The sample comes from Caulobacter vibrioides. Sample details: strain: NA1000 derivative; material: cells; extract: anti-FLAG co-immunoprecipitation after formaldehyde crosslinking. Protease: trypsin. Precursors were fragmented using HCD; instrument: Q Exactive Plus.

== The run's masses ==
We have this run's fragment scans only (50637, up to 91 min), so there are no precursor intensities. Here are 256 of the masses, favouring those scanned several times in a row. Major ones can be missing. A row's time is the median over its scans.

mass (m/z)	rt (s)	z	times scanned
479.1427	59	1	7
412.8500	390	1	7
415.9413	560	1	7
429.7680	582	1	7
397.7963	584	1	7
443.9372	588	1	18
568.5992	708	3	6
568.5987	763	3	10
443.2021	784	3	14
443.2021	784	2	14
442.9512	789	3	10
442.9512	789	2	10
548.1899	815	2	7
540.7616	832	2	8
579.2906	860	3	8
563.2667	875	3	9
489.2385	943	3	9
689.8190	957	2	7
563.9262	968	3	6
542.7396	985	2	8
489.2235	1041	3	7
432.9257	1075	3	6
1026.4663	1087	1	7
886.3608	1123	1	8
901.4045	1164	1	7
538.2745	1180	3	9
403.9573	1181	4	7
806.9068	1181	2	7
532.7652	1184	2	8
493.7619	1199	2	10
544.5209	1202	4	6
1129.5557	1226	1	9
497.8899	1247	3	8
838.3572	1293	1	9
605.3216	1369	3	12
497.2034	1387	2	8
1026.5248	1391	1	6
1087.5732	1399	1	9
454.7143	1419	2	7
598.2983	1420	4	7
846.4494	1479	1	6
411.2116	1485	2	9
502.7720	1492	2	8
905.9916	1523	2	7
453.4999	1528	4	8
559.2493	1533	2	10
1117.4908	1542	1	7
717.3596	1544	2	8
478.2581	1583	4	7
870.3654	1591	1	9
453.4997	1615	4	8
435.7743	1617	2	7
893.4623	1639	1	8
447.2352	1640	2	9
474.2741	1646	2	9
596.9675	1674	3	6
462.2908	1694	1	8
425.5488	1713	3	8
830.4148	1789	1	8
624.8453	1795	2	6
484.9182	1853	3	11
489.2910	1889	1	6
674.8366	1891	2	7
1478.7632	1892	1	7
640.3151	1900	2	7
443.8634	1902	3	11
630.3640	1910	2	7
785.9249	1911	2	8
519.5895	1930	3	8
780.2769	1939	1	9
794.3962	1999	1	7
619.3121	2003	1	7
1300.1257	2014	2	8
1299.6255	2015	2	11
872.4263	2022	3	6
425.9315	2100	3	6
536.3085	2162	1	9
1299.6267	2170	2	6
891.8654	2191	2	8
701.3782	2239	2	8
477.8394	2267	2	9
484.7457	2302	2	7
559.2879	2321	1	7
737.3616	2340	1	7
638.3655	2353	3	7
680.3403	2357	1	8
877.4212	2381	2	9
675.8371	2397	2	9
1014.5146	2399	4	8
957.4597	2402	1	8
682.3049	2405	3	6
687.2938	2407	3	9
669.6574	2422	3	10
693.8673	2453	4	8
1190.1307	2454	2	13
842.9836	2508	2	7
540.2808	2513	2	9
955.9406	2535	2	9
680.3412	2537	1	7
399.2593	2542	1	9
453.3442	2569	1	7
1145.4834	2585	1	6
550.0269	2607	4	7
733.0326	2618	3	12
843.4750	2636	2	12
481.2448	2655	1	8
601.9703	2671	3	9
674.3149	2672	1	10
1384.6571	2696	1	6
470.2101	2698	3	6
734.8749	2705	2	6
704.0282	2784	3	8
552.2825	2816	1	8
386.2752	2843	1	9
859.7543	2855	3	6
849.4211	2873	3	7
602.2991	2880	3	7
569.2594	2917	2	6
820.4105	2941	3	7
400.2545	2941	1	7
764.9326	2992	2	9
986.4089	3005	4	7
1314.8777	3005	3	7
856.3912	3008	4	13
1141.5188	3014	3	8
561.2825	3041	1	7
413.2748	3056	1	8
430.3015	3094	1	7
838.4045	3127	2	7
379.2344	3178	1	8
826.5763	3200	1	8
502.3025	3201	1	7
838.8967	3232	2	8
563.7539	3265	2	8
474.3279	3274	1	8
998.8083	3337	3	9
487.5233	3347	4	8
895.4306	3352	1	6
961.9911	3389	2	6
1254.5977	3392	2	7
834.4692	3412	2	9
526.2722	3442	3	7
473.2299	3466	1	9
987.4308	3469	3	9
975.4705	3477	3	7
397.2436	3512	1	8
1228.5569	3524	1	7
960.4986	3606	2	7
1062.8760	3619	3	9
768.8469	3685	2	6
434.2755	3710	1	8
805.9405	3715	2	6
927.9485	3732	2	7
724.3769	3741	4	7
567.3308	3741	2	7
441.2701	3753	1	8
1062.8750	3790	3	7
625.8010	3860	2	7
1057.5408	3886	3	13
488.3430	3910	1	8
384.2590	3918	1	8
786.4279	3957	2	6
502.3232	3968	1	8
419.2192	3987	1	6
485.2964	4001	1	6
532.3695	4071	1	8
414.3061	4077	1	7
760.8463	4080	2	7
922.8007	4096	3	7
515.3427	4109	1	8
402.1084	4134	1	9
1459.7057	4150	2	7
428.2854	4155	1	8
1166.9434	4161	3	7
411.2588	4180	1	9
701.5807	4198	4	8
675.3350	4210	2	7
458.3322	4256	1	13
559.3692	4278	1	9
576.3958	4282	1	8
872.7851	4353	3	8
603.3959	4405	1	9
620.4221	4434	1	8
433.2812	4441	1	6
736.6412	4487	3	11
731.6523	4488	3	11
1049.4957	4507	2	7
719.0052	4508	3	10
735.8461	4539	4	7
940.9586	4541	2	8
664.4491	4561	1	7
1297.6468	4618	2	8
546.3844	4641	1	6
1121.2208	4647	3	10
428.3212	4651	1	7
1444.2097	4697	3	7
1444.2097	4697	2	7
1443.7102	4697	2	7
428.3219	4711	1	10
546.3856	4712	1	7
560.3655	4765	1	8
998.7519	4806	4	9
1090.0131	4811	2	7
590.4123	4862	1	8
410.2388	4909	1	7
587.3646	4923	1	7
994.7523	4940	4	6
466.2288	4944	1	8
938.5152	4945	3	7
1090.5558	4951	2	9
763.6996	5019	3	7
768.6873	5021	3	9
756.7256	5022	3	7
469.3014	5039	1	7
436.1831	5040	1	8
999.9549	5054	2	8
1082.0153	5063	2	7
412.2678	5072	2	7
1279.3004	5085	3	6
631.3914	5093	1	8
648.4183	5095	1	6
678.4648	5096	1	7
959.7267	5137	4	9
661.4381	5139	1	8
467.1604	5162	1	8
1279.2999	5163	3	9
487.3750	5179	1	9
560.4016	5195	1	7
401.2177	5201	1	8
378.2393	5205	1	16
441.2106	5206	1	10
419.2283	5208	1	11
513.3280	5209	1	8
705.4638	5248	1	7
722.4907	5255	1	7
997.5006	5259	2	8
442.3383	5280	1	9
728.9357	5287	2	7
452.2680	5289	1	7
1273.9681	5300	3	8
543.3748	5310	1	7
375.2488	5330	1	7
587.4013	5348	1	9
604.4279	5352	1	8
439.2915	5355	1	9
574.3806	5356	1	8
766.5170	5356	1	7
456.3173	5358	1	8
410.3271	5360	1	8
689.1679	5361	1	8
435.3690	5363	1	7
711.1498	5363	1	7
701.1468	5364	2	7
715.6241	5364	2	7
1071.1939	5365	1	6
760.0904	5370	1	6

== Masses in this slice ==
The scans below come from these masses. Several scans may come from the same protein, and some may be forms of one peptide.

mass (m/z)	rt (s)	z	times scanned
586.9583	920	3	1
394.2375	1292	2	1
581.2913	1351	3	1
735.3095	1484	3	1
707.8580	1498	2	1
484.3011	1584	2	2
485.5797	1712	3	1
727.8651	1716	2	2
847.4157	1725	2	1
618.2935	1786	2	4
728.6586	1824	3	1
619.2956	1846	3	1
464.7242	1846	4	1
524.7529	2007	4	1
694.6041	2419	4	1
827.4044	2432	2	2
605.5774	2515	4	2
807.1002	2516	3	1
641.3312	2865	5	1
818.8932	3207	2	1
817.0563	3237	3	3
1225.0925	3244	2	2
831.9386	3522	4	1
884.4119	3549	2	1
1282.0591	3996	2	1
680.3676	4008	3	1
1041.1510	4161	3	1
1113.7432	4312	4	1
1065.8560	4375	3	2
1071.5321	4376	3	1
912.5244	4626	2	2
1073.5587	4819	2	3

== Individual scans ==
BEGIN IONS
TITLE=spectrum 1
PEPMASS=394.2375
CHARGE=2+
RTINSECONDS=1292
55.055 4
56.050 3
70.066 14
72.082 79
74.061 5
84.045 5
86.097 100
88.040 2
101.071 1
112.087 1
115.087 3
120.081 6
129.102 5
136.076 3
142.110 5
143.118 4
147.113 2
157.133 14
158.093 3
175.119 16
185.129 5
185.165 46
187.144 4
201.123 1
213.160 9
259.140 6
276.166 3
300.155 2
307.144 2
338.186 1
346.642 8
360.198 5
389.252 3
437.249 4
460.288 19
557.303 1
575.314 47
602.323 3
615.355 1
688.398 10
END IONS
Peak assignments:
- y1 +R, 175.119
- y2 +T, 276.166
- y3 +I, 389.252
- y4 +A, 460.288
- y5 +D, 575.314
- y6 +L, 688.398
- b2 +VL, 213.160
- y1-NH3, 158.093
- y2-NH3, 259.140
- y5-H2O, 557.303
- a2, 185.165
- internal AI-CO, 157.133
- internal AI, 185.129
- internal LDA, 300.155
- imm. V, 72.082
- imm. T, 74.061
- imm. L/I, 86.097
- imm. D, 88.040
- imm. R-NH3, 112.087
Top hit: VLDAITR [high, 90%] / VIDAITR [very low, 10%]
The I/L forms fit the peaks equally well.
From: Alkaline phosphatase (CCNA_01636, A0A0H3C7W8)

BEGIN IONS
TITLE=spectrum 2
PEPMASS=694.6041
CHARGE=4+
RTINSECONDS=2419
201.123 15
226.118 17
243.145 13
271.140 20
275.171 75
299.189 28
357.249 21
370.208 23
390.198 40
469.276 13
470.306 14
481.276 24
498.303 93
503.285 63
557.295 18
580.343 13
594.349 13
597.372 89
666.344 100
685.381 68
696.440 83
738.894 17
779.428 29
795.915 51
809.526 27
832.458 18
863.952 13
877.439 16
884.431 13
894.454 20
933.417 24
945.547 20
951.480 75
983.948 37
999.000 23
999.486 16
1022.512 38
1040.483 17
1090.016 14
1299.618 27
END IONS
Peak assignments:
- y3 +GAK, 275.171
- y4 +D, 390.198
- y5 +L, 503.285
- y6 +Y, 666.344
- y7 +L, 779.428
- y8 +D, 894.454
- y9 +G, 951.480
- y10 +A, 1022.512
- y12 +NY, 1299.618
- y17²⁺, 933.417
- y18²⁺ +T, 983.948
- y19²⁺ +L, 1040.483
- y20²⁺ +V, 1090.016
- b5, 498.303
- b6 +V, 597.372
- b6²⁺, 299.189
- b7 +V, 696.440
- b8 +L, 809.526
- b14²⁺, 738.894
- b15²⁺ +N, 795.915
- b16²⁺ +Y, 877.439
- y2-NH3, 201.123
- b5-NH3, 481.276
- b6-NH3, 580.343
- a5, 470.306
- internal VGN, 271.140
- internal VGNV, 370.208
Top hit: KVGNVVVLTGDEHQNYAGDLYLDGAK [very high, 99%]
From: Alkaline phosphatase (CCNA_01636, A0A0H3C7W8)

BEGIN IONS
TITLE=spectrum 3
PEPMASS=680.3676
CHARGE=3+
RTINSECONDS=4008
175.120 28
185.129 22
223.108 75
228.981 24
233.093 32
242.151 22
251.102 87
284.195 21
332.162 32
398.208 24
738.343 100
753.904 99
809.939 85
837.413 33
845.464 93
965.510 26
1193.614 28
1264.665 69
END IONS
Peak assignments:
- y1 +R, 175.120
- y6, 738.343
- y7 +V, 837.413
- y8 +K, 965.510
- y10 +LD, 1193.614
- y11 +A, 1264.665
- y14²⁺ +ILQ, 809.939
- y15²⁺ +A, 845.464
- b2 +YS, 251.102
- b2-H2O, 233.093
- b3-H2O, 332.162
- a2, 223.108
- internal AI, 185.129
- internal LQ, 242.151
- internal VAI, 284.195
Top hit: YSVAILQALDKVTTETMR [very high, 99%]
From: DUF2155 domain-containing protein (CCNA_01963, A0A0H3C7V3)

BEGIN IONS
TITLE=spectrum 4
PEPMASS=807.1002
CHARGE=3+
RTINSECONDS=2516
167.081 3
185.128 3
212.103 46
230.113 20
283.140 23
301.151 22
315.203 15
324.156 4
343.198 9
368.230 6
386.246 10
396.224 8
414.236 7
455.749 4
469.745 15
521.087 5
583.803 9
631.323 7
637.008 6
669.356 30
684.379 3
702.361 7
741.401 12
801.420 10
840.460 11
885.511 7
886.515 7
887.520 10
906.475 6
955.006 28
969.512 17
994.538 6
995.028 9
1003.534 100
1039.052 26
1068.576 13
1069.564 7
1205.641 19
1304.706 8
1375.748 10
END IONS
Peak assignments:
- y6, 684.379
- y7 +G, 741.401
- y9 +EV, 969.512
- y10 +V, 1068.576
- y11 +H, 1205.641
- y12 +V, 1304.706
- y13 +A, 1375.748
- y17²⁺, 906.475
- y18²⁺ +P, 955.006
- y19²⁺ +P, 1003.534
- y20²⁺ +A, 1039.052
- b3 +GTA, 230.113
- b4 +I, 343.198
- b5 +A, 414.236
- y19-NH3²⁺, 995.028
- b3-H2O, 212.103
- b5-H2O, 396.224
- a4, 315.203
- parent-NH3³⁺, 801.420
- internal AI, 185.128
- internal PPE, 324.156
- internal PPELGH, 631.323
Top hit: GTAIAPPELGHAVHVEVGGLQPNR [very high, 99%]
From: Alkaline phosphatase (CCNA_01636, A0A0H3C7W8)

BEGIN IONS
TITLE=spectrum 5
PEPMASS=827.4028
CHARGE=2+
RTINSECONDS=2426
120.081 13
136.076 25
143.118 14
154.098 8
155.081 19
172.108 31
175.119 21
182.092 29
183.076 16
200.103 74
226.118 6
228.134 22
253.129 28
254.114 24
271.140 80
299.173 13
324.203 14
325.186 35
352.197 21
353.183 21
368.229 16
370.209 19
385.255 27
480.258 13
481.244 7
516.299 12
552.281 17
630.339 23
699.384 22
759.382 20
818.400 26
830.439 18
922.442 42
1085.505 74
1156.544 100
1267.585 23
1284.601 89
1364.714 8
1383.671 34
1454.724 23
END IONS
Peak assignments:
- y1 +R, 175.119
- y3 +PL, 385.255
- y4 +M, 516.299
- y5 +N, 630.339
- y6 +E, 759.382
- y7 +Y, 922.442
- y8 +Y, 1085.505
- y9 +A, 1156.544
- y10 +Q, 1284.601
- y11 +V, 1383.671
- b2 +QA, 200.103
- b3 +A, 271.140
- b4 +V, 370.209
- y3-NH3, 368.229
- y10-NH3, 1267.585
- b2-H2O, 182.092
- b2-NH3, 183.076
- b3-H2O, 253.129
- b3-NH3, 254.114
- b4-H2O, 352.197
- b4-NH3, 353.183
- b5-H2O, 480.258
- b5-NH3, 481.244
- b6-NH3, 552.281
- a2, 172.108
- parent-H2O²⁺, 818.400
- internal VQ, 228.134
- internal AVQ, 299.173
- imm. Y, 136.076
Top hit: QAAVQAYYENMPLR [very high, 99%]
From: Alkaline phosphatase (CCNA_01636, A0A0H3C7W8)

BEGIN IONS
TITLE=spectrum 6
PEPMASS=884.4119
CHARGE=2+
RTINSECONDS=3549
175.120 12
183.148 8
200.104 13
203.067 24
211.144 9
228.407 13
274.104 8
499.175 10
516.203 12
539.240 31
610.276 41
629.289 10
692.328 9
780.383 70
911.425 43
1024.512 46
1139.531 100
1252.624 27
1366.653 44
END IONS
Peak assignments:
- y1 +R, 175.120
- y4 +GFC(cam), 539.240
- y5 +A, 610.276
- y7 +GL, 780.383
- y8 +M, 911.425
- y9 +L, 1024.512
- y10 +D, 1139.531
- y11 +I, 1252.624
- y12 +N, 1366.653
- b2 +SD, 203.067
- b3 +A, 274.104
- b5 +QN, 516.203
- b6 +I, 629.289
- b5-NH3, 499.175
- internal AQ, 200.104
Top hit: SDAQNIDLMGLAGFC(cam)R [very high, 99%]
From: SMc04008-like domain-containing protein (CCNA_01566, A0A0H3C8A5)

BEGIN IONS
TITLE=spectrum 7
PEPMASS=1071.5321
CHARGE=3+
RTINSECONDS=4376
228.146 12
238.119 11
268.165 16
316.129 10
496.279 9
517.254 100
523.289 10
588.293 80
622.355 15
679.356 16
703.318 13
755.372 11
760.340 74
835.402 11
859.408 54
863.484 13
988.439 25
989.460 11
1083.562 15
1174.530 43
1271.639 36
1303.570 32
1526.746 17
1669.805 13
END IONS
Peak assignments:
- y4, 517.254
- y5 +A, 588.293
- y6 +D, 703.318
- y7 +G, 760.340
- y8 +V, 859.408
- y10 +WE, 1174.530
- y11 +E, 1303.570
- y15, 1669.805
- y15²⁺, 835.402
- b8, 863.484
- b10 +GY, 1083.562
- internal APV, 268.165
- internal EW, 316.129
- internal PVAVE, 496.279
- internal PSAPVA, 523.289
Top hit: LAPEPLEIGYGM(ox)PSAPVAVEWEVGDAPNMR selected as M+1 [moderate, 65%] / LAPEPLEIGYGMP(ox)SAPVAVEWEVGDAPNMR selected as M+1 [very low, 20%]
Positional isomers that this scan does not fully resolve.
From: Alkaline phosphatase (CCNA_01636, A0A0H3C7W8)

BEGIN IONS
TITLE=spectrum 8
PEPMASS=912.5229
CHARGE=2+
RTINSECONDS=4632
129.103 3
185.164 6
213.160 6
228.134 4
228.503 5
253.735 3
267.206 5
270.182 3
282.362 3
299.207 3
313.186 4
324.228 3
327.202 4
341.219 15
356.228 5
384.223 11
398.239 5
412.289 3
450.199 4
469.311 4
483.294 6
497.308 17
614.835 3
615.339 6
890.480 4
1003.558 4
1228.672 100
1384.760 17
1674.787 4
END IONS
Peak assignments:
- y8, 890.480
- y9 +L, 1003.558
- y11 +PQ, 1228.672
- y11²⁺, 614.835
- y13 +GV, 1384.760
- b2 +IV, 213.160
- b4 +AG, 341.219
- b6 +VG, 497.308
- a2, 185.164
- a6, 469.311
- internal VAG, 228.134
- internal GVGV, 313.186
- internal VAGV, 327.202
Top hit: IVAGVGVPQLTAIMEAVR [high, 90%]
From: Inosine-5'-monophosphate dehydrogenase (guaB, A0A0H3C768)

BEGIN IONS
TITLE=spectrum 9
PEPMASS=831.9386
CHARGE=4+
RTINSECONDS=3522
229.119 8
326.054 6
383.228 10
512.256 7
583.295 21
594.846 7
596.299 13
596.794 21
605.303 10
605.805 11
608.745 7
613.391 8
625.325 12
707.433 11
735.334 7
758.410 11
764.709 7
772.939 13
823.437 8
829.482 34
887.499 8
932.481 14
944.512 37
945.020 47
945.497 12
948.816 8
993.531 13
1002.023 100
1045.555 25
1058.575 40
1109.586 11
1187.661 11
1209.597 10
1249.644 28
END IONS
Peak assignments: no assignments
Top hit: no peptide assigned

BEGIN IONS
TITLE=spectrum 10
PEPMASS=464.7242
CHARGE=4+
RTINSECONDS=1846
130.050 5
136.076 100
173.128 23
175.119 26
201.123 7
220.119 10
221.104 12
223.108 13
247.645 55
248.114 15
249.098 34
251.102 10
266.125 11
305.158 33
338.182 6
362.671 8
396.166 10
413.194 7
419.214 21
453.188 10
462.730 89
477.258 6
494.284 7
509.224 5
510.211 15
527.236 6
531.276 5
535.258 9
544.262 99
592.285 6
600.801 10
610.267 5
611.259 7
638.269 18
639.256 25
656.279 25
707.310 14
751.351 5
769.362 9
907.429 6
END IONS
Peak assignments:
- y1 +R, 175.119
- y3 +YR, 494.284
- y3²⁺, 247.645
- y4²⁺ +D, 305.158
- y5²⁺ +D, 362.671
- y6²⁺ +L, 419.214
- y7²⁺ +S, 462.730
- y8²⁺ +Y, 544.262
- y9²⁺ +I, 600.801
- b2 +QH, 266.125
- b3 +F, 413.194
- b5 +GG, 527.236
- b6 +E, 656.279
- b7 +I, 769.362
- y3-NH3, 477.258
- y4-NH3, 592.285
- y5-NH3, 707.310
- y7-NH3, 907.429
- y8-H2O²⁺, 535.258
- b2-H2O, 248.114
- b2-NH3, 249.098
- b3-NH3, 396.166
- b4-NH3, 453.188
- b5-H2O, 509.224
- b5-NH3, 510.211
- b6-H2O, 638.269
- b6-NH3, 639.256
- b7-H2O, 751.351
- internal SL-CO, 173.128
- internal SL, 201.123
- internal YS-CO, 223.108
- internal YS, 251.102
- imm. Y, 136.076
Top hit: QHFGGEIYSLDDYRR [very high, 99%]
From: Alkaline phosphatase (CCNA_01636, A0A0H3C7W8)

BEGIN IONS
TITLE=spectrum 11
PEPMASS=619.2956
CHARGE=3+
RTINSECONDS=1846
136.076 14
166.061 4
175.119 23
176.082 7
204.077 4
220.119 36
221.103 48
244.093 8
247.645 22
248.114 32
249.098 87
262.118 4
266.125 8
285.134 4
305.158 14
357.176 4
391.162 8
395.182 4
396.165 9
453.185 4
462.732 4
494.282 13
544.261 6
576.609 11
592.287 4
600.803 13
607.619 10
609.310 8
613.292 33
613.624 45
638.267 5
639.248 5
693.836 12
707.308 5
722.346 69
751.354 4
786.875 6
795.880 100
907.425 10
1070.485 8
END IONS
Same neutral mass as scan 10, at another charge and at about the same time. The peaks in common include scan 10's b2, y1, y3, y3²⁺, y4²⁺, y7²⁺, y8²⁺ and y9²⁺.
Peak assignments:
- y1 +R, 175.119
- y3 +YR, 494.282
- y3²⁺, 247.645
- y4 +D, 609.310
- y4²⁺, 305.158
- y7²⁺ +SLD, 462.732
- y8²⁺ +Y, 544.261
- y9²⁺ +I, 600.803
- y11²⁺ +GE, 693.836
- y12²⁺ +G, 722.346
- y13²⁺ +F, 795.880
- y14³⁺ +H, 576.609
- b2 +QH, 266.125
- y4-NH3, 592.287
- y5-NH3, 707.308
- y7-NH3, 907.425
- y8-NH3, 1070.485
- y13-H2O²⁺, 786.875
- b2-H2O, 248.114
- b2-NH3, 249.098
- b3-H2O, 395.182
- b3-NH3, 396.165
- b4-NH3, 453.185
- b6-H2O, 638.267
- b6-NH3, 639.248
- b7-H2O, 751.354
- parent-H2O³⁺, 613.292
- parent-NH3³⁺, 613.624
- internal GGE, 244.093
- internal FGG, 262.118
- internal HF, 285.134
- internal GGEI, 357.176
- internal FGGE, 391.162
- imm. Y, 136.076
Top hit: QHFGGEIYSLDDYRR [very high, 99%]
From: Alkaline phosphatase (CCNA_01636, A0A0H3C7W8)

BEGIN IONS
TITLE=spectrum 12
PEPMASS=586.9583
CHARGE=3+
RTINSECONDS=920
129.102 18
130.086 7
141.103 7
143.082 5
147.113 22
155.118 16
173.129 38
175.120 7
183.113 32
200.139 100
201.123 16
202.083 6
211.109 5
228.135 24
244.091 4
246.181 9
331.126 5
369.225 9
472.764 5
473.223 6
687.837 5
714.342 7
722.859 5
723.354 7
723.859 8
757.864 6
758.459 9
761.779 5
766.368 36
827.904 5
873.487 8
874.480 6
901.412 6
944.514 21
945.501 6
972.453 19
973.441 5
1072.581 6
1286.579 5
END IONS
Peak assignments:
- y1 +K, 147.113
- y2 +V, 246.181
- y6, 758.459
- y7 +D, 873.487
- y8 +A, 944.514
- y8²⁺, 472.764
- y9 +Q, 1072.581
- y12²⁺ +NEE, 722.859
- y13²⁺ +S, 766.368
- b2 +NL, 228.135
- y1-H2O, 129.102
- y1-NH3, 130.086
- y12-NH3²⁺, 714.342
- y13-NH3²⁺, 757.864
- b2-NH3, 211.109
- a2, 200.139
- internal LS-CO, 173.129
- internal LS-H2O, 183.113
- internal LS, 201.123
- internal SN, 202.083
- internal SNE, 331.126
Top hit: NLSNEEQADQVREVK [very high, 99%]
From: Inosine-5'-monophosphate dehydrogenase (guaB, A0A0H3C768)

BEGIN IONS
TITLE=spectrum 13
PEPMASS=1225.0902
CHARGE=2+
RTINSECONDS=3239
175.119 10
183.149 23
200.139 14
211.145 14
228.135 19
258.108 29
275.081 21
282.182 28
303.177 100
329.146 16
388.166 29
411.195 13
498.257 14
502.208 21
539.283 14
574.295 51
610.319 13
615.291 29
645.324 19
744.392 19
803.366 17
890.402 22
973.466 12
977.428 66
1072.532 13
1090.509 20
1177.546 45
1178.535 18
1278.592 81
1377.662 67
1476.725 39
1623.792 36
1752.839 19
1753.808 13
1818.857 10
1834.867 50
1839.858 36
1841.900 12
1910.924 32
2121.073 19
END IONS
Peak assignments:
- y1 +R, 175.119
- y2 +Q, 303.177
- y5 +GVD, 574.295
- y8 +GGD, 803.366
- y9 +S, 890.402
- y10 +S, 977.428
- y11 +I, 1090.509
- y12 +S, 1177.546
- y13 +T, 1278.592
- y14 +V, 1377.662
- y15 +V, 1476.725
- y16 +F, 1623.792
- y17 +E, 1752.839
- y18 +S, 1839.858
- y19 +A, 1910.924
- b3 +AEG, 258.108
- b4 +A, 329.146
- b6 +PI, 539.283
- b7 +A, 610.319
- b10 +SEF, 973.466
- b11 +V, 1072.532
- internal PI-CO, 183.149
- internal PI, 211.145
- internal API, 282.182
- internal PIASE, 498.257
- internal PIASEF, 645.324
Top hit: AEGAPIASEFVVTSISSGGDGVDQR [very high, 99%]
From: Alkaline phosphatase (CCNA_01636, A0A0H3C7W8)

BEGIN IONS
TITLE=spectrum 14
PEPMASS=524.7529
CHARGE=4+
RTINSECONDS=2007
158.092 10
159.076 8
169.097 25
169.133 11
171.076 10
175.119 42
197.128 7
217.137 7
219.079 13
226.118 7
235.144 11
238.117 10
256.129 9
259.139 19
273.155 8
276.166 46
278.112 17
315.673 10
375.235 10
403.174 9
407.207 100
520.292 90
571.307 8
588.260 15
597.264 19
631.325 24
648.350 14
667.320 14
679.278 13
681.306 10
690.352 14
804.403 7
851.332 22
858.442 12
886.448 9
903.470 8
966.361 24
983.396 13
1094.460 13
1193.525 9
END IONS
Peak assignments:
- y1 +R, 175.119
- y2 +T, 276.166
- y3 +M, 407.207
- y4 +L, 520.292
- y5 +Q, 648.350
- y8 +PAS, 903.470
- b3 +DMR, 403.174
- b5 +FE, 679.278
- b7 +GD, 851.332
- b8 +D, 966.361
- b9 +K, 1094.460
- b10 +V, 1193.525
- b10²⁺, 597.264
- b12²⁺ +PA, 681.306
- y1-NH3, 158.092
- y2-NH3, 259.139
- y5-NH3, 631.325
- y5-H2O²⁺, 315.673
- y8-NH3, 886.448
- b10-H2O²⁺, 588.260
- a2, 219.079
- internal AS, 159.076
- internal PA, 169.097
- internal VP-CO, 169.133
- internal VP, 197.128
- internal PAS-H2O, 238.117
- internal PAS, 256.129
Top hit: DMRFEGDDKVPASQLMTR [very high, 99%]
From: Inosine-5'-monophosphate dehydrogenase (guaB, A0A0H3C768)

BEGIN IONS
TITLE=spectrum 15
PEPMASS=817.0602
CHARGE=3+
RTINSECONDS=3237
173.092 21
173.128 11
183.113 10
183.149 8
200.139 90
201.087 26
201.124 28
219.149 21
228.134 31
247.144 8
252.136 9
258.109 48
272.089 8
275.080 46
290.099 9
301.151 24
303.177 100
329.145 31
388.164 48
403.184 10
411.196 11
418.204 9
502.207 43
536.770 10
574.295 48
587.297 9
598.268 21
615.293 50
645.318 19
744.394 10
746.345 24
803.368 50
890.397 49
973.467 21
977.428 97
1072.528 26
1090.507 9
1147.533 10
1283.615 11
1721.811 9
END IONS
Same neutral mass as scan 13, at another charge and at about the same time. The peaks in common include scan 13's b10, b11, y2, y5, y8, y9, y10 and y11.
Peak assignments:
- y2 +QR, 303.177
- y3 +D, 418.204
- y5 +GV, 574.295
- y7 +GD, 746.345
- y8 +G, 803.368
- y9 +S, 890.397
- y10 +S, 977.428
- y11 +I, 1090.507
- b2 +AE, 201.087
- b3 +G, 258.109
- b4 +A, 329.145
- b10, 973.467
- b11 +V, 1072.528
- a2, 173.092
- a4, 301.151
- internal VT-CO, 173.128
- internal VT-H2O, 183.113
- internal VT, 201.124
- internal FV-CO, 219.149
- internal FV, 247.144
Top hit: AEGAPIASEFVVTSISSGGDGVDQR [high, 90%]
From: Alkaline phosphatase (CCNA_01636, A0A0H3C7W8)

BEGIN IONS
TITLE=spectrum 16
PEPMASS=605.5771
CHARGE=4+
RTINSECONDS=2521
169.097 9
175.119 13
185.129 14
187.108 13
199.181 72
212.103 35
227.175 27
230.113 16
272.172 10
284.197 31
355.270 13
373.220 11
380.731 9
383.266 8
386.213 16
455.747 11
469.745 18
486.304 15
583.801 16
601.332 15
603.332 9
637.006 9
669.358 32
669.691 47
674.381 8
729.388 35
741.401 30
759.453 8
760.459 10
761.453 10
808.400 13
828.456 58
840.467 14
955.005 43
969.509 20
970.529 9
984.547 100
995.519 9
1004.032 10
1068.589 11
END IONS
Same neutral mass as scan 4, in a different charge state and at about the same time. Recurring here: scan 4's b3, y7, y9, y10 and y18²⁺.
Peak assignments:
- y1 +R, 175.119
- y3 +PN, 386.213
- y7, 741.401
- y8 +V, 840.467
- y9 +E, 969.509
- y10 +V, 1068.589
- y11²⁺ +H, 603.332
- y18²⁺, 955.005
- y18³⁺, 637.006
- y19³⁺ +P, 669.358
- b3 +GTA, 230.113
- b3-H2O, 212.103
- y19³⁺ iso1, 669.691
Top hit: GTAIAPPELGHAVHVEVGGLQPNR [high, 90%]
From: Alkaline phosphatase (CCNA_01636, A0A0H3C7W8)

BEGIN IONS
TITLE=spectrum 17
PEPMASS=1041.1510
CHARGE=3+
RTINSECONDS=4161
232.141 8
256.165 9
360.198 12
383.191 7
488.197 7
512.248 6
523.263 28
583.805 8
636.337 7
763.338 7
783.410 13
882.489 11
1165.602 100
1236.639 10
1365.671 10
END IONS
Peak assignments:
- y2 +GR, 232.141
- y3 +Q, 360.198
- y4 +Y, 523.263
- y6 +FL, 783.410
- y7 +V, 882.489
- y10 +PGE, 1165.602
- y11 +A, 1236.639
- y12 +E, 1365.671
- b3 +AIA, 256.165
- internal PGEV, 383.191
Top hit: AIAAGASTAMMGSMFAGTEEAPGEVFLYQGR [high, 90%]
From: Inosine-5'-monophosphate dehydrogenase (guaB, A0A0H3C768)

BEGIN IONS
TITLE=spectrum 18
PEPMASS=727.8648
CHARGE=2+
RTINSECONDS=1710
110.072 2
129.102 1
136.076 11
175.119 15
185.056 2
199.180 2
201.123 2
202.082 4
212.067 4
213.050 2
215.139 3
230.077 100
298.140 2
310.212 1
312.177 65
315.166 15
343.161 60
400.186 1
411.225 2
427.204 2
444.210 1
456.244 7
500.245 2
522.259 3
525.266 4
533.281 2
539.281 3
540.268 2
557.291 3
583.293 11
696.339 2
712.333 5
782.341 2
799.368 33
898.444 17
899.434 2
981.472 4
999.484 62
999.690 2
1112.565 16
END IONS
Peak assignments:
- y1 +R, 175.119
- y2 +H, 312.177
- y3 +D, 427.204
- y5 +GV, 583.293
- y6 +E, 712.333
- y7 +S, 799.368
- y7²⁺, 400.186
- y8 +V, 898.444
- y9 +T, 999.484
- y9²⁺, 500.245
- y10 +I, 1112.565
- b2 +DN, 230.077
- b3 +L, 343.161
- b4 +I, 456.244
- b5 +T, 557.291
- y7-NH3, 782.341
- y9-H2O, 981.472
- b2-H2O, 212.067
- b2-NH3, 213.050
- b5-H2O, 539.281
- b5-NH3, 540.268
- a2, 202.082
- a3, 315.166
- internal TV, 201.123
- internal IT, 215.139
- imm. H, 110.072
Top hit: DNLITVSEGVDHR [very high, 99%]
From: Inosine-5'-monophosphate dehydrogenase (guaB, A0A0H3C768)

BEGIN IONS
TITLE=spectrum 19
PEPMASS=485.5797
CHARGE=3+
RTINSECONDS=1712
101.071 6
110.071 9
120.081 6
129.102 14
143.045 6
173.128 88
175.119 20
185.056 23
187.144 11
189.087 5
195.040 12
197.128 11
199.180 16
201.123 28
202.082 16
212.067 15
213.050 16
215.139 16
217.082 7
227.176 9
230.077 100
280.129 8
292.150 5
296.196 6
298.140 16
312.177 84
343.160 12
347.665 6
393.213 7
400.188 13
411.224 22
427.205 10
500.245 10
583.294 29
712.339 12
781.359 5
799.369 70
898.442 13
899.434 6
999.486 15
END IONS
Same neutral mass as scan 18, in a different charge state and at about the same time. The peaks in common include that scan's y3, y5, y6, y7, y7²⁺, y8, y9 and y9²⁺.
Peak assignments:
- y1 +R, 175.119
- y2 +H, 312.177
- y3 +D, 427.205
- y5 +GV, 583.294
- y5²⁺, 292.150
- y6 +E, 712.339
- y7 +S, 799.369
- y7²⁺, 400.188
- y8 +V, 898.442
- y9 +T, 999.486
- y9²⁺, 500.245
- b2 +DN, 230.077
- b3 +L, 343.160
- y6-H2O²⁺, 347.665
- y7-H2O, 781.359
- b2-H2O, 212.067
- b2-NH3, 213.050
- a2, 202.082
- internal TV-CO, 173.128
- internal IT-CO, 187.144
- internal SE-CO, 189.087
- internal IT-H2O, 197.128
- internal LI-CO, 199.180
- internal TV, 201.123
- internal IT, 215.139
- internal SE, 217.082
- internal LI, 227.176
- imm. H, 110.071
Top hit: DNLITVSEGVDHR [very high, 99%]
From: Inosine-5'-monophosphate dehydrogenase (guaB, A0A0H3C768)

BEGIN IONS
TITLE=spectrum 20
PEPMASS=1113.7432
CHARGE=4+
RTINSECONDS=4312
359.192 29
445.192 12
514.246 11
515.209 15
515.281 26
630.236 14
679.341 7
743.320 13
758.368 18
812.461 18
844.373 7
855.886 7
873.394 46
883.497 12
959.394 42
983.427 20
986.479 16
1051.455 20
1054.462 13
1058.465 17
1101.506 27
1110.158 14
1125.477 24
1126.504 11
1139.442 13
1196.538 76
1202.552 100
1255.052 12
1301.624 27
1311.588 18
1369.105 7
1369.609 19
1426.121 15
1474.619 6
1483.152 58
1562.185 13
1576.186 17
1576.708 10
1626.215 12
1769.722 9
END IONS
Peak assignments:
- y3 +DPK, 359.192
- y5 +GV, 515.281
- y7 +QD, 758.368
- y8 +D, 873.394
- y9 +L, 986.479
- y10 +D, 1101.506
- y11 +T, 1202.552
- y12 +V, 1301.624
- b9, 983.427
- b10 +A, 1054.462
- b12 +AA, 1196.538
- b22²⁺, 1255.052
- b23²⁺ +I, 1311.588
- b24²⁺ +D, 1369.105
- b25²⁺ +N, 1426.121
- b26²⁺ +N, 1483.152
- b27²⁺ +W, 1576.186
- b16-NH3²⁺, 855.886
- internal DTDL, 445.192
- b24²⁺ iso1, 1369.609
Top hit: MDTDLQAAHAAAPWFTVWDDHEIDNNWVTDLDQDGVDPK [high, 90%]
From: Alkaline phosphatase (CCNA_01636, A0A0H3C7W8)

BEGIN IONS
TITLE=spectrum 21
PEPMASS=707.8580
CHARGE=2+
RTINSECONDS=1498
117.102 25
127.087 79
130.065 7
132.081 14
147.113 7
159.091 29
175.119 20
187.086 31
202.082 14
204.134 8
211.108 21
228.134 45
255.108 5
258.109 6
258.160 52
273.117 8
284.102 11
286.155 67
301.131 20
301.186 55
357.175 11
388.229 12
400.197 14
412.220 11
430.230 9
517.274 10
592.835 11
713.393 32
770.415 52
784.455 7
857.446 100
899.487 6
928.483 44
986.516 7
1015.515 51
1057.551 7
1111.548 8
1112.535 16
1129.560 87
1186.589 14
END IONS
Peak assignments:
- y1 +R, 175.119
- y3 +NV, 388.229
- y4 +E, 517.274
- y6 +PV, 713.393
- y7 +G, 770.415
- y8 +S, 857.446
- y9 +A, 928.483
- y10 +S, 1015.515
- y11 +N, 1129.560
- b2 +VW, 286.155
- b3 +N, 400.197
- y11-H2O, 1111.548
- y11-NH3, 1112.535
- a2, 258.160
- internal NS, 202.082
- internal NSA-H2O, 255.108
- internal NSA, 273.117
- internal WN, 301.131
- imm. W, 159.091
Top hit: VWNSASGPVENVR [very high, 99%]
From: Alkaline phosphatase (CCNA_01636, A0A0H3C7W8)

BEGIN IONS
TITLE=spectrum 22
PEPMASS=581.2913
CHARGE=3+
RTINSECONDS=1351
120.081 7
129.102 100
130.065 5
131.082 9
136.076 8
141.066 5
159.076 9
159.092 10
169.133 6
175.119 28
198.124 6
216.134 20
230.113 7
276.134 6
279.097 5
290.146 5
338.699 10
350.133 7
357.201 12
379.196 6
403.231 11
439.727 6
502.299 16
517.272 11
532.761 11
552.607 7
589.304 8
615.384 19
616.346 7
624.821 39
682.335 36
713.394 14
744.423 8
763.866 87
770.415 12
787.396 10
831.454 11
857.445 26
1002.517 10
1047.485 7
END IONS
Against scan 21, the neutral mass is about 327.15 Da heavier. The peaks in common include that scan's y1, y4, y6, y7 and y8.
Peak assignments:
- y1 +R, 175.119
- y4 +ENV, 517.272
- y5 +V, 616.346
- y6 +P, 713.394
- y6²⁺, 357.201
- y7 +G, 770.415
- y8 +S, 857.445
- imm. W, 159.092
Top hit: GNRVWNSASGPVENVR [high, 90%]
From: Alkaline phosphatase (CCNA_01636, A0A0H3C7W8)

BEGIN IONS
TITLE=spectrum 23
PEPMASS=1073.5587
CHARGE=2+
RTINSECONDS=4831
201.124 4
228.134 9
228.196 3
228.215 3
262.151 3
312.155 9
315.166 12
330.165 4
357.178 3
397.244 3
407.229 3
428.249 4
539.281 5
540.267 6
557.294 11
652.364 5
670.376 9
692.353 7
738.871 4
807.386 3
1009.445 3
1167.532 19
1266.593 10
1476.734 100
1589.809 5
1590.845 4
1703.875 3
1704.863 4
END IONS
Peak assignments:
- y2 +SR, 262.151
- y6, 692.353
- y7 +D, 807.386
- y11, 1167.532
- y12 +V, 1266.593
- y14 +PL, 1476.734
- y14²⁺, 738.871
- y15 +I, 1589.809
- y16 +N, 1703.875
- b3 +EIS, 330.165
- b5 +LN, 557.294
- b6 +I, 670.376
- b3-H2O, 312.155
- b5-H2O, 539.281
- b5-NH3, 540.267
- b6-H2O, 652.364
- internal IS, 201.124
- internal LN, 228.134
- internal SLN, 315.166
- internal PLVS, 397.244
- internal ISLN, 428.249
Top hit: EISLNIPLVSAAMDTVTESR [very high, 99%]
From: Inosine-5'-monophosphate dehydrogenase (guaB, A0A0H3C768)

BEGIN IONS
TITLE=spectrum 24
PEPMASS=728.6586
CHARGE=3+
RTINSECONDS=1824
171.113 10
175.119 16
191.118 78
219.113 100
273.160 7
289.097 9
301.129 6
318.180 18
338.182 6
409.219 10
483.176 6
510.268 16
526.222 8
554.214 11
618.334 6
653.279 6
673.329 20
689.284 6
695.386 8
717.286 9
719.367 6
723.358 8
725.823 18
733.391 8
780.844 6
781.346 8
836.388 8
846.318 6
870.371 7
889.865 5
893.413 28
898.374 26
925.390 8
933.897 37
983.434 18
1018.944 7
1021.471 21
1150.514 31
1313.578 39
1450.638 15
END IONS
Peak assignments:
- y1 +R, 175.119
- y2 +Y, 338.182
- y3 +A, 409.219
- y4 +T, 510.268
- y5 +Y, 673.329
- y6 +Y, 836.388
- y7 +G, 893.413
- y8 +Q, 1021.471
- y9 +E, 1150.514
- y10 +Y, 1313.578
- y11 +H, 1450.638
- y11²⁺, 725.823
- y14²⁺ +GC(cam)Q, 898.374
- y15²⁺ +A, 933.897
- y16²⁺ +V, 983.434
- y17²⁺ +A, 1018.944
- b2 +FA, 219.113
- b3 +V, 318.180
- y12-H2O²⁺, 780.844
- y14-NH3²⁺, 889.865
- y15-NH3²⁺, 925.390
- a2, 191.118
- internal AV, 171.113
- internal C(cam)Q, 289.097
- internal HY, 301.129
- internal GC(cam)QH, 483.176
- y12-H2O²⁺ iso1, 781.346
Top hit: FAVAGC(cam)QHYEQGYYTAYR [very high, 99%]
From: Alkaline phosphatase (CCNA_01636, A0A0H3C7W8)

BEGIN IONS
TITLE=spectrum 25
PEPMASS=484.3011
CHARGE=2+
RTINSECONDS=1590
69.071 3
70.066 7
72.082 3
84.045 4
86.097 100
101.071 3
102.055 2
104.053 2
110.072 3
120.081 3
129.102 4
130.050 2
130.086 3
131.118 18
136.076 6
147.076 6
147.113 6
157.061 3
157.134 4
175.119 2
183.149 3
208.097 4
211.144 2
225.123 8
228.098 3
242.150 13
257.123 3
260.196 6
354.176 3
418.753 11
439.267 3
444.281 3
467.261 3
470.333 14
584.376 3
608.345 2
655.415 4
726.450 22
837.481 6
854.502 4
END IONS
Peak assignments:
- y1 +K, 147.113
- y2 +L, 260.196
- y4 +PI, 470.333
- y5 +N, 584.376
- y6 +A, 655.415
- y7 +A, 726.450
- y8 +Q, 854.502
- b2 +IQ, 242.150
- y1-H2O, 129.102
- y1-NH3, 130.086
- y8-NH3, 837.481
- b2-NH3, 225.123
- internal PI-CO, 183.149
- internal PI, 211.144
- internal AAN, 257.123
- internal AANP, 354.176
- imm. P, 70.066
- imm. Q-NH3, 84.045
- imm. L/I, 86.097
- imm. Q, 101.071
Top hit: IQAANPILK [very high, 99%]
From: Alkaline phosphatase (CCNA_01636, A0A0H3C7W8)

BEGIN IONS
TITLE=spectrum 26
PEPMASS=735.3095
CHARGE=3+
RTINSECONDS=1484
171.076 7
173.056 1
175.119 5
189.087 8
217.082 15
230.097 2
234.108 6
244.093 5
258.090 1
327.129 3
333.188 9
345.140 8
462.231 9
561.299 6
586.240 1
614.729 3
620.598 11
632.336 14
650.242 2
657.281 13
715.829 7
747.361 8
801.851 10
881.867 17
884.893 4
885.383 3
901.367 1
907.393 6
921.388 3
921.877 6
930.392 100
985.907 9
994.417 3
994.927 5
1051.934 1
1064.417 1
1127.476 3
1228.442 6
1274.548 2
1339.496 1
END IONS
Peak assignments:
- y1 +R, 175.119
- y3 +AS, 333.188
- y4 +E, 462.231
- y5 +V, 561.299
- y6 +A, 632.336
- y7 +D, 747.361
- y8 +C(cam), 907.393
- y10 +GY, 1127.476
- y11 +F, 1274.548
- y12²⁺ +R, 715.829
- y14²⁺ +GD, 801.851
- y15²⁺ +C(cam), 881.867
- y16²⁺ +P, 930.392
- y16³⁺, 620.598
- y17²⁺ +Q, 994.417
- y18²⁺ +D, 1051.934
- b2 +TD, 217.082
- b3 +Q, 345.140
- y16-H2O²⁺, 921.388
- y16-NH3²⁺, 921.877
- y17-NH3²⁺, 985.907
- b3-H2O, 327.129
- a2, 189.087
- internal GD, 173.056
- internal PC(cam)-CO, 230.097
- internal DQ, 244.093
- internal PC(cam), 258.090
- internal PC(cam)GDR, 586.240
- y17²⁺ iso1, 994.927
Top hit: TDQPC(cam)GDRFGYC(cam)DAVEASR [very high, 99%]
From: Alkaline phosphatase (CCNA_01636, A0A0H3C7W8)

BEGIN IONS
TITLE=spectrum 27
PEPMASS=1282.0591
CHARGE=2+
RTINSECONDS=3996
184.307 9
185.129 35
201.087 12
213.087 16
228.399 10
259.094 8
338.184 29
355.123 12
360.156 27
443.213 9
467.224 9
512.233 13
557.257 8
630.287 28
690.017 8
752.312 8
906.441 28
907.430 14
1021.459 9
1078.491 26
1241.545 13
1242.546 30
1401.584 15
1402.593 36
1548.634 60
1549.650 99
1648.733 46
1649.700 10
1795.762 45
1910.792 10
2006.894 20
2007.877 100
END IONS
Peak assignments:
- y2 +YR, 338.184
- y3 +E, 467.224
- y4 +Y, 630.287
- y6 +YI, 906.441
- y7 +D, 1021.459
- y8 +G, 1078.491
- y9 +Y, 1241.545
- y10 +C(cam), 1401.584
- y11 +F, 1548.634
- y15, 2006.894
- b2 +LA, 185.129
- b4 +EE, 443.213
- b5 +N, 557.257
- b7-NH3, 752.312
- internal PDF, 360.156
- y11 iso1, 1549.650
Top hit: LAEENPDFVFC(cam)YGDYIYEYR [very high, 99%]
From: Alkaline phosphatase (CCNA_01636, A0A0H3C7W8)

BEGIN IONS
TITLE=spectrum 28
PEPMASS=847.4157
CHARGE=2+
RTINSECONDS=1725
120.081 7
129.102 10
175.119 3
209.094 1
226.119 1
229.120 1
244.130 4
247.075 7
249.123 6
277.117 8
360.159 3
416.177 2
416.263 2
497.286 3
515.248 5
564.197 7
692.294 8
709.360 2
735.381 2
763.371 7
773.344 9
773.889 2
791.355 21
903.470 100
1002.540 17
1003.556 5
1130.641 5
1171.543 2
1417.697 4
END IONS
Relative to scan 14, this peptide measures about 402.17 Da lighter. The peaks in common include scan 14's y1 and y8. Shifted by that mass: that scan's b5 to 277.117 (b2 here), b8 to 564.197 (b5 here), b9 to 692.294 (b6 here), b10 to 791.355 (b7 here).
Peak assignments:
- y1 +R, 175.119
- y6, 735.381
- y8 +PA, 903.470
- y9 +V, 1002.540
- y10 +K, 1130.641
- y13 +GDD, 1417.697
- y13²⁺, 709.360
- y14²⁺ +E, 773.889
- b2 +FE, 277.117
- b5 +GDD, 564.197
- b6 +K, 692.294
- b7 +V, 791.355
- b7-H2O, 773.344
- a2, 249.123
- internal DK, 244.130
- internal GDDK, 416.177
- imm. F, 120.081
Top hit: FEGDDKVPASQLMTR [very high, 99%]
From: Inosine-5'-monophosphate dehydrogenase (guaB, A0A0H3C768)

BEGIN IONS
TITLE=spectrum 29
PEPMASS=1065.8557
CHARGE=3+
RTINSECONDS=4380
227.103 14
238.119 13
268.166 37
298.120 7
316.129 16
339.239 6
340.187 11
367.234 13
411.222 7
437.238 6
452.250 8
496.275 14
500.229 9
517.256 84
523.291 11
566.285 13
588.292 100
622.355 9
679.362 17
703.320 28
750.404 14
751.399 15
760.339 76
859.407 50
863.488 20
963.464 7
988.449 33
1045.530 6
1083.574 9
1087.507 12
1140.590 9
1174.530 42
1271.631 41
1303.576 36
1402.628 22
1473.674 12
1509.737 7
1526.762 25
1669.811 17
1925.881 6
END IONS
Peak assignments:
- y4, 517.256
- y5 +A, 588.292
- y6 +D, 703.320
- y7 +G, 760.339
- y8 +V, 859.407
- y9 +E, 988.449
- y10 +W, 1174.530
- y11 +E, 1303.576
- y12 +V, 1402.628
- y13 +A, 1473.674
- y15 +PV, 1669.811
- b4, 411.222
- b7 +PLE, 750.404
- b8 +I, 863.488
- b10 +GY, 1083.574
- b11 +G, 1140.590
- b12 +M, 1271.631
- b15 +PSA, 1526.762
- y4-NH3, 500.229
- internal PE, 227.103
- internal APV, 268.166
- internal EW-H2O, 298.120
- internal EW, 316.129
- internal EPL, 340.187
- internal PVAV, 367.234
- internal PEPL, 437.238
- internal PSAPV, 452.250
- internal PVAVE, 496.275
- internal PSAPVA, 523.291
- internal PEPLE, 566.285
- internal PEPLEI, 679.362
Top hit: LAPEPLEIGYGMPSAPVAVEWEVGDAPNMR [very high, 99%]
From: Alkaline phosphatase (CCNA_01636, A0A0H3C7W8)

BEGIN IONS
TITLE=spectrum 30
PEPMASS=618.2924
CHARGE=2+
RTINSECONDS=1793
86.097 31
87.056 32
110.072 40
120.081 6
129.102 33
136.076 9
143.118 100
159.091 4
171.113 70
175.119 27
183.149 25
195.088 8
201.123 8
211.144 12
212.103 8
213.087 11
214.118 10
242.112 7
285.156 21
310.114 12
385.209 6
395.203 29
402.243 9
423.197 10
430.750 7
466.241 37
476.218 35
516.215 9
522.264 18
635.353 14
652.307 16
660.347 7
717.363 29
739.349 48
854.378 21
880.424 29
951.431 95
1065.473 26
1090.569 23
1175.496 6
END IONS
Peak assignments:
- y1 +R, 175.119
- y3 +GY, 395.203
- y4 +A, 466.241
- y6 +SW, 739.349
- y7 +D, 854.378
- y8 +P, 951.431
- y8²⁺, 476.218
- y9 +N, 1065.473
- b2 +AV, 171.113
- b3 +N, 285.156
- a2, 143.118
- internal NP, 212.103
- internal PD, 213.087
- internal VN, 214.118
- imm. N, 87.056
- imm. Y, 136.076
- imm. W, 159.091
Top hit: AVNPDSWAGYR [very high, 99%]
From: Alkaline phosphatase (CCNA_01636, A0A0H3C7W8)

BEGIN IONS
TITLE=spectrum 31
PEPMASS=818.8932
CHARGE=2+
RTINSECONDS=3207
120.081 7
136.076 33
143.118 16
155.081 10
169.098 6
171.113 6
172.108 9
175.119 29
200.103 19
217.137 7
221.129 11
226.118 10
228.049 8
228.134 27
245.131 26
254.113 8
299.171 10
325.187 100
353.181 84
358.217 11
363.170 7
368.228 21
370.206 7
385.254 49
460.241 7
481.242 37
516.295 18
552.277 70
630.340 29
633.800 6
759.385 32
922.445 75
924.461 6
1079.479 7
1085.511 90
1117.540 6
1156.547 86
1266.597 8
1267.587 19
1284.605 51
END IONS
Relative to scan 5, this peptide measures about 17.02 Da lighter. The peaks in common include that scan's y3, y4, y5, y6, y7, y8, y9 and y10. Moved by the same mass: that scan's b4 to 353.181.
Peak assignments:
- y1 +R, 175.119
- y3 +PL, 385.254
- y4 +M, 516.295
- y5 +N, 630.340
- y6 +E, 759.385
- y7 +Y, 922.445
- y8 +Y, 1085.511
- y9 +A, 1156.547
- y10 +Q, 1284.605
- b3 +(pyro)-QAA, 254.113
- b4 +V, 353.181
- b5 +Q, 481.242
- b6 +A, 552.277
- y3-NH3, 368.228
- y10-H2O, 1266.597
- y10-NH3, 1267.587
- y10-H2O²⁺, 633.800
- a2, 155.081
- a3, 226.118
- a4, 325.187
- internal AV-CO, 143.118
- internal AV, 171.113
- internal QA-CO, 172.108
- internal QA, 200.103
- internal VQ, 228.134
- internal AVQ, 299.171
- internal AAVQ, 370.206
- imm. Y, 136.076
Top hit: (pyro)-QAAVQAYYENMPLR [very high, 99%]
From: Alkaline phosphatase (CCNA_01636, A0A0H3C7W8)

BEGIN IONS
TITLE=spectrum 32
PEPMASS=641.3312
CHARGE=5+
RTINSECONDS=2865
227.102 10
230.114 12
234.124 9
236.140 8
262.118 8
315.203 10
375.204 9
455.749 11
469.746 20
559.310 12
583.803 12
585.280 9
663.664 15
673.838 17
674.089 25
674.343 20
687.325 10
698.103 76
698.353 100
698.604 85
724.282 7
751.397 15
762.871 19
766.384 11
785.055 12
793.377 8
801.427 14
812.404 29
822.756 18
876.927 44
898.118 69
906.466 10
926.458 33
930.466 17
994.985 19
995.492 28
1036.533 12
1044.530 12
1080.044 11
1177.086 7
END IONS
Compared with scan 16, this peptide measures about 783.34 Da heavier. The peaks in common include scan 16's b3. Moved by the same mass, divided by the ion's charge: that scan's y11²⁺ to 994.985 (y16²⁺ here), y18³⁺ to 898.118 (y23³⁺ here), y19³⁺ to 930.466 (y24³⁺ here).
Peak assignments:
- y4, 687.325
- y8²⁺, 585.280
- y12²⁺, 762.871
- y13²⁺ +V, 812.404
- y14²⁺ +E, 876.927
- y15²⁺ +V, 926.458
- y16²⁺ +H, 994.985
- y16³⁺, 663.664
- y18²⁺ +AV, 1080.044
- y20²⁺ +GH, 1177.086
- y20³⁺, 785.055
- y21³⁺ +L, 822.756
- y23³⁺ +PE, 898.118
- y24³⁺ +P, 930.466
- b3 +GTA, 230.114
- y16²⁺ iso1, 995.492
Top hit: GTAIAPPELGHAVHVEVGGLQPNRDYWYR [high, 90%]
From: Alkaline phosphatase (CCNA_01636, A0A0H3C7W8)

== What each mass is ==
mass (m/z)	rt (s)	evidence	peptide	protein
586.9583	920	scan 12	NLSNEEQADQVREVK	guaB
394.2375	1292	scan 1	VLDAITR	Alkaline phosphatase (A0A0H3C7W8)
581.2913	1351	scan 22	GNRVWNSASGPVENVR	Alkaline phosphatase (A0A0H3C7W8)
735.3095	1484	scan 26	TDQPC(cam)GDRFGYC(cam)DAVEASR	Alkaline phosphatase (A0A0H3C7W8)
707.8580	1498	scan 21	VWNSASGPVENVR	Alkaline phosphatase (A0A0H3C7W8)
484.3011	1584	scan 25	IQAANPILK	Alkaline phosphatase (A0A0H3C7W8)
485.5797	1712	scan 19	DNLITVSEGVDHR	guaB
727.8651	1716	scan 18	DNLITVSEGVDHR	guaB
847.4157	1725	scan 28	FEGDDKVPASQLMTR	guaB
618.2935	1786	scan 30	AVNPDSWAGYR	Alkaline phosphatase (A0A0H3C7W8)
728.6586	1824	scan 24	FAVAGC(cam)QHYEQGYYTAYR	Alkaline phosphatase (A0A0H3C7W8)
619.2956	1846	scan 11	QHFGGEIYSLDDYRR	Alkaline phosphatase (A0A0H3C7W8)
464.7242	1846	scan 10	QHFGGEIYSLDDYRR	Alkaline phosphatase (A0A0H3C7W8)
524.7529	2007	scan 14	DMRFEGDDKVPASQLMTR	guaB
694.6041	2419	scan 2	KVGNVVVLTGDEHQNYAGDLYLDGAK	Alkaline phosphatase (A0A0H3C7W8)
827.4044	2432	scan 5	QAAVQAYYENMPLR	Alkaline phosphatase (A0A0H3C7W8)
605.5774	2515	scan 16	GTAIAPPELGHAVHVEVGGLQPNR	Alkaline phosphatase (A0A0H3C7W8)
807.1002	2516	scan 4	GTAIAPPELGHAVHVEVGGLQPNR	Alkaline phosphatase (A0A0H3C7W8)
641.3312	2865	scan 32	GTAIAPPELGHAVHVEVGGLQPNRDYWYR	Alkaline phosphatase (A0A0H3C7W8)
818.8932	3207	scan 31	(pyro)-QAAVQAYYENMPLR	Alkaline phosphatase (A0A0H3C7W8)
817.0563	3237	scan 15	AEGAPIASEFVVTSISSGGDGVDQR	Alkaline phosphatase (A0A0H3C7W8)
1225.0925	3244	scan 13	AEGAPIASEFVVTSISSGGDGVDQR	Alkaline phosphatase (A0A0H3C7W8)
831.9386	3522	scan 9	unknown	-
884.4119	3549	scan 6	SDAQNIDLMGLAGFC(cam)R	SMc04008-like domain-containing protein (A0A0H3C8A5)
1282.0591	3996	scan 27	LAEENPDFVFC(cam)YGDYIYEYR	Alkaline phosphatase (A0A0H3C7W8)
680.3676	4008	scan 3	YSVAILQALDKVTTETMR	DUF2155 domain-containing protein (A0A0H3C7V3)
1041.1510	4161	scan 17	AIAAGASTAMMGSMFAGTEEAPGEVFLYQGR	guaB
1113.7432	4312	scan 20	MDTDLQAAHAAAPWFTVWDDHEIDNNWVTDLDQDGVDPK	Alkaline phosphatase (A0A0H3C7W8)
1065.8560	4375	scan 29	LAPEPLEIGYGMPSAPVAVEWEVGDAPNMR	Alkaline phosphatase (A0A0H3C7W8)
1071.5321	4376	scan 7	LAPEPLEIGYGM(ox)PSAPVAVEWEVGDAPNMR selected as M+1 (site uncertain)	Alkaline phosphatase (A0A0H3C7W8)
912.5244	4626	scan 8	IVAGVGVPQLTAIMEAVR	guaB
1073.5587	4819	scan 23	EISLNIPLVSAAMDTVTESR	guaB

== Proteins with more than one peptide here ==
- Scans 1, 2, 4, 5, 7, 10, 11, 13, 15, 16, 20, 21, 22, 24, 25, 26, 27, 29, 30, 31 and 32: 16 peptides of Alkaline phosphatase (CCNA_01636, A0A0H3C7W8). These scans cover residues 66-95, 101-129, 157-174, 176-226, 233-271, 278-291, 325-343, 387-397, 411-461, 467-475 and 499-505 of its 528 residues.
- Scans 8, 12, 14, 17, 18, 19, 23 and 28: 7 peptides of Inosine-5'-monophosphate dehydrogenase (guaB, A0A0H3C768). These scans cover residues 35-54, 71-85, 137-167, 307-324 and 348-378 of its 487 residues.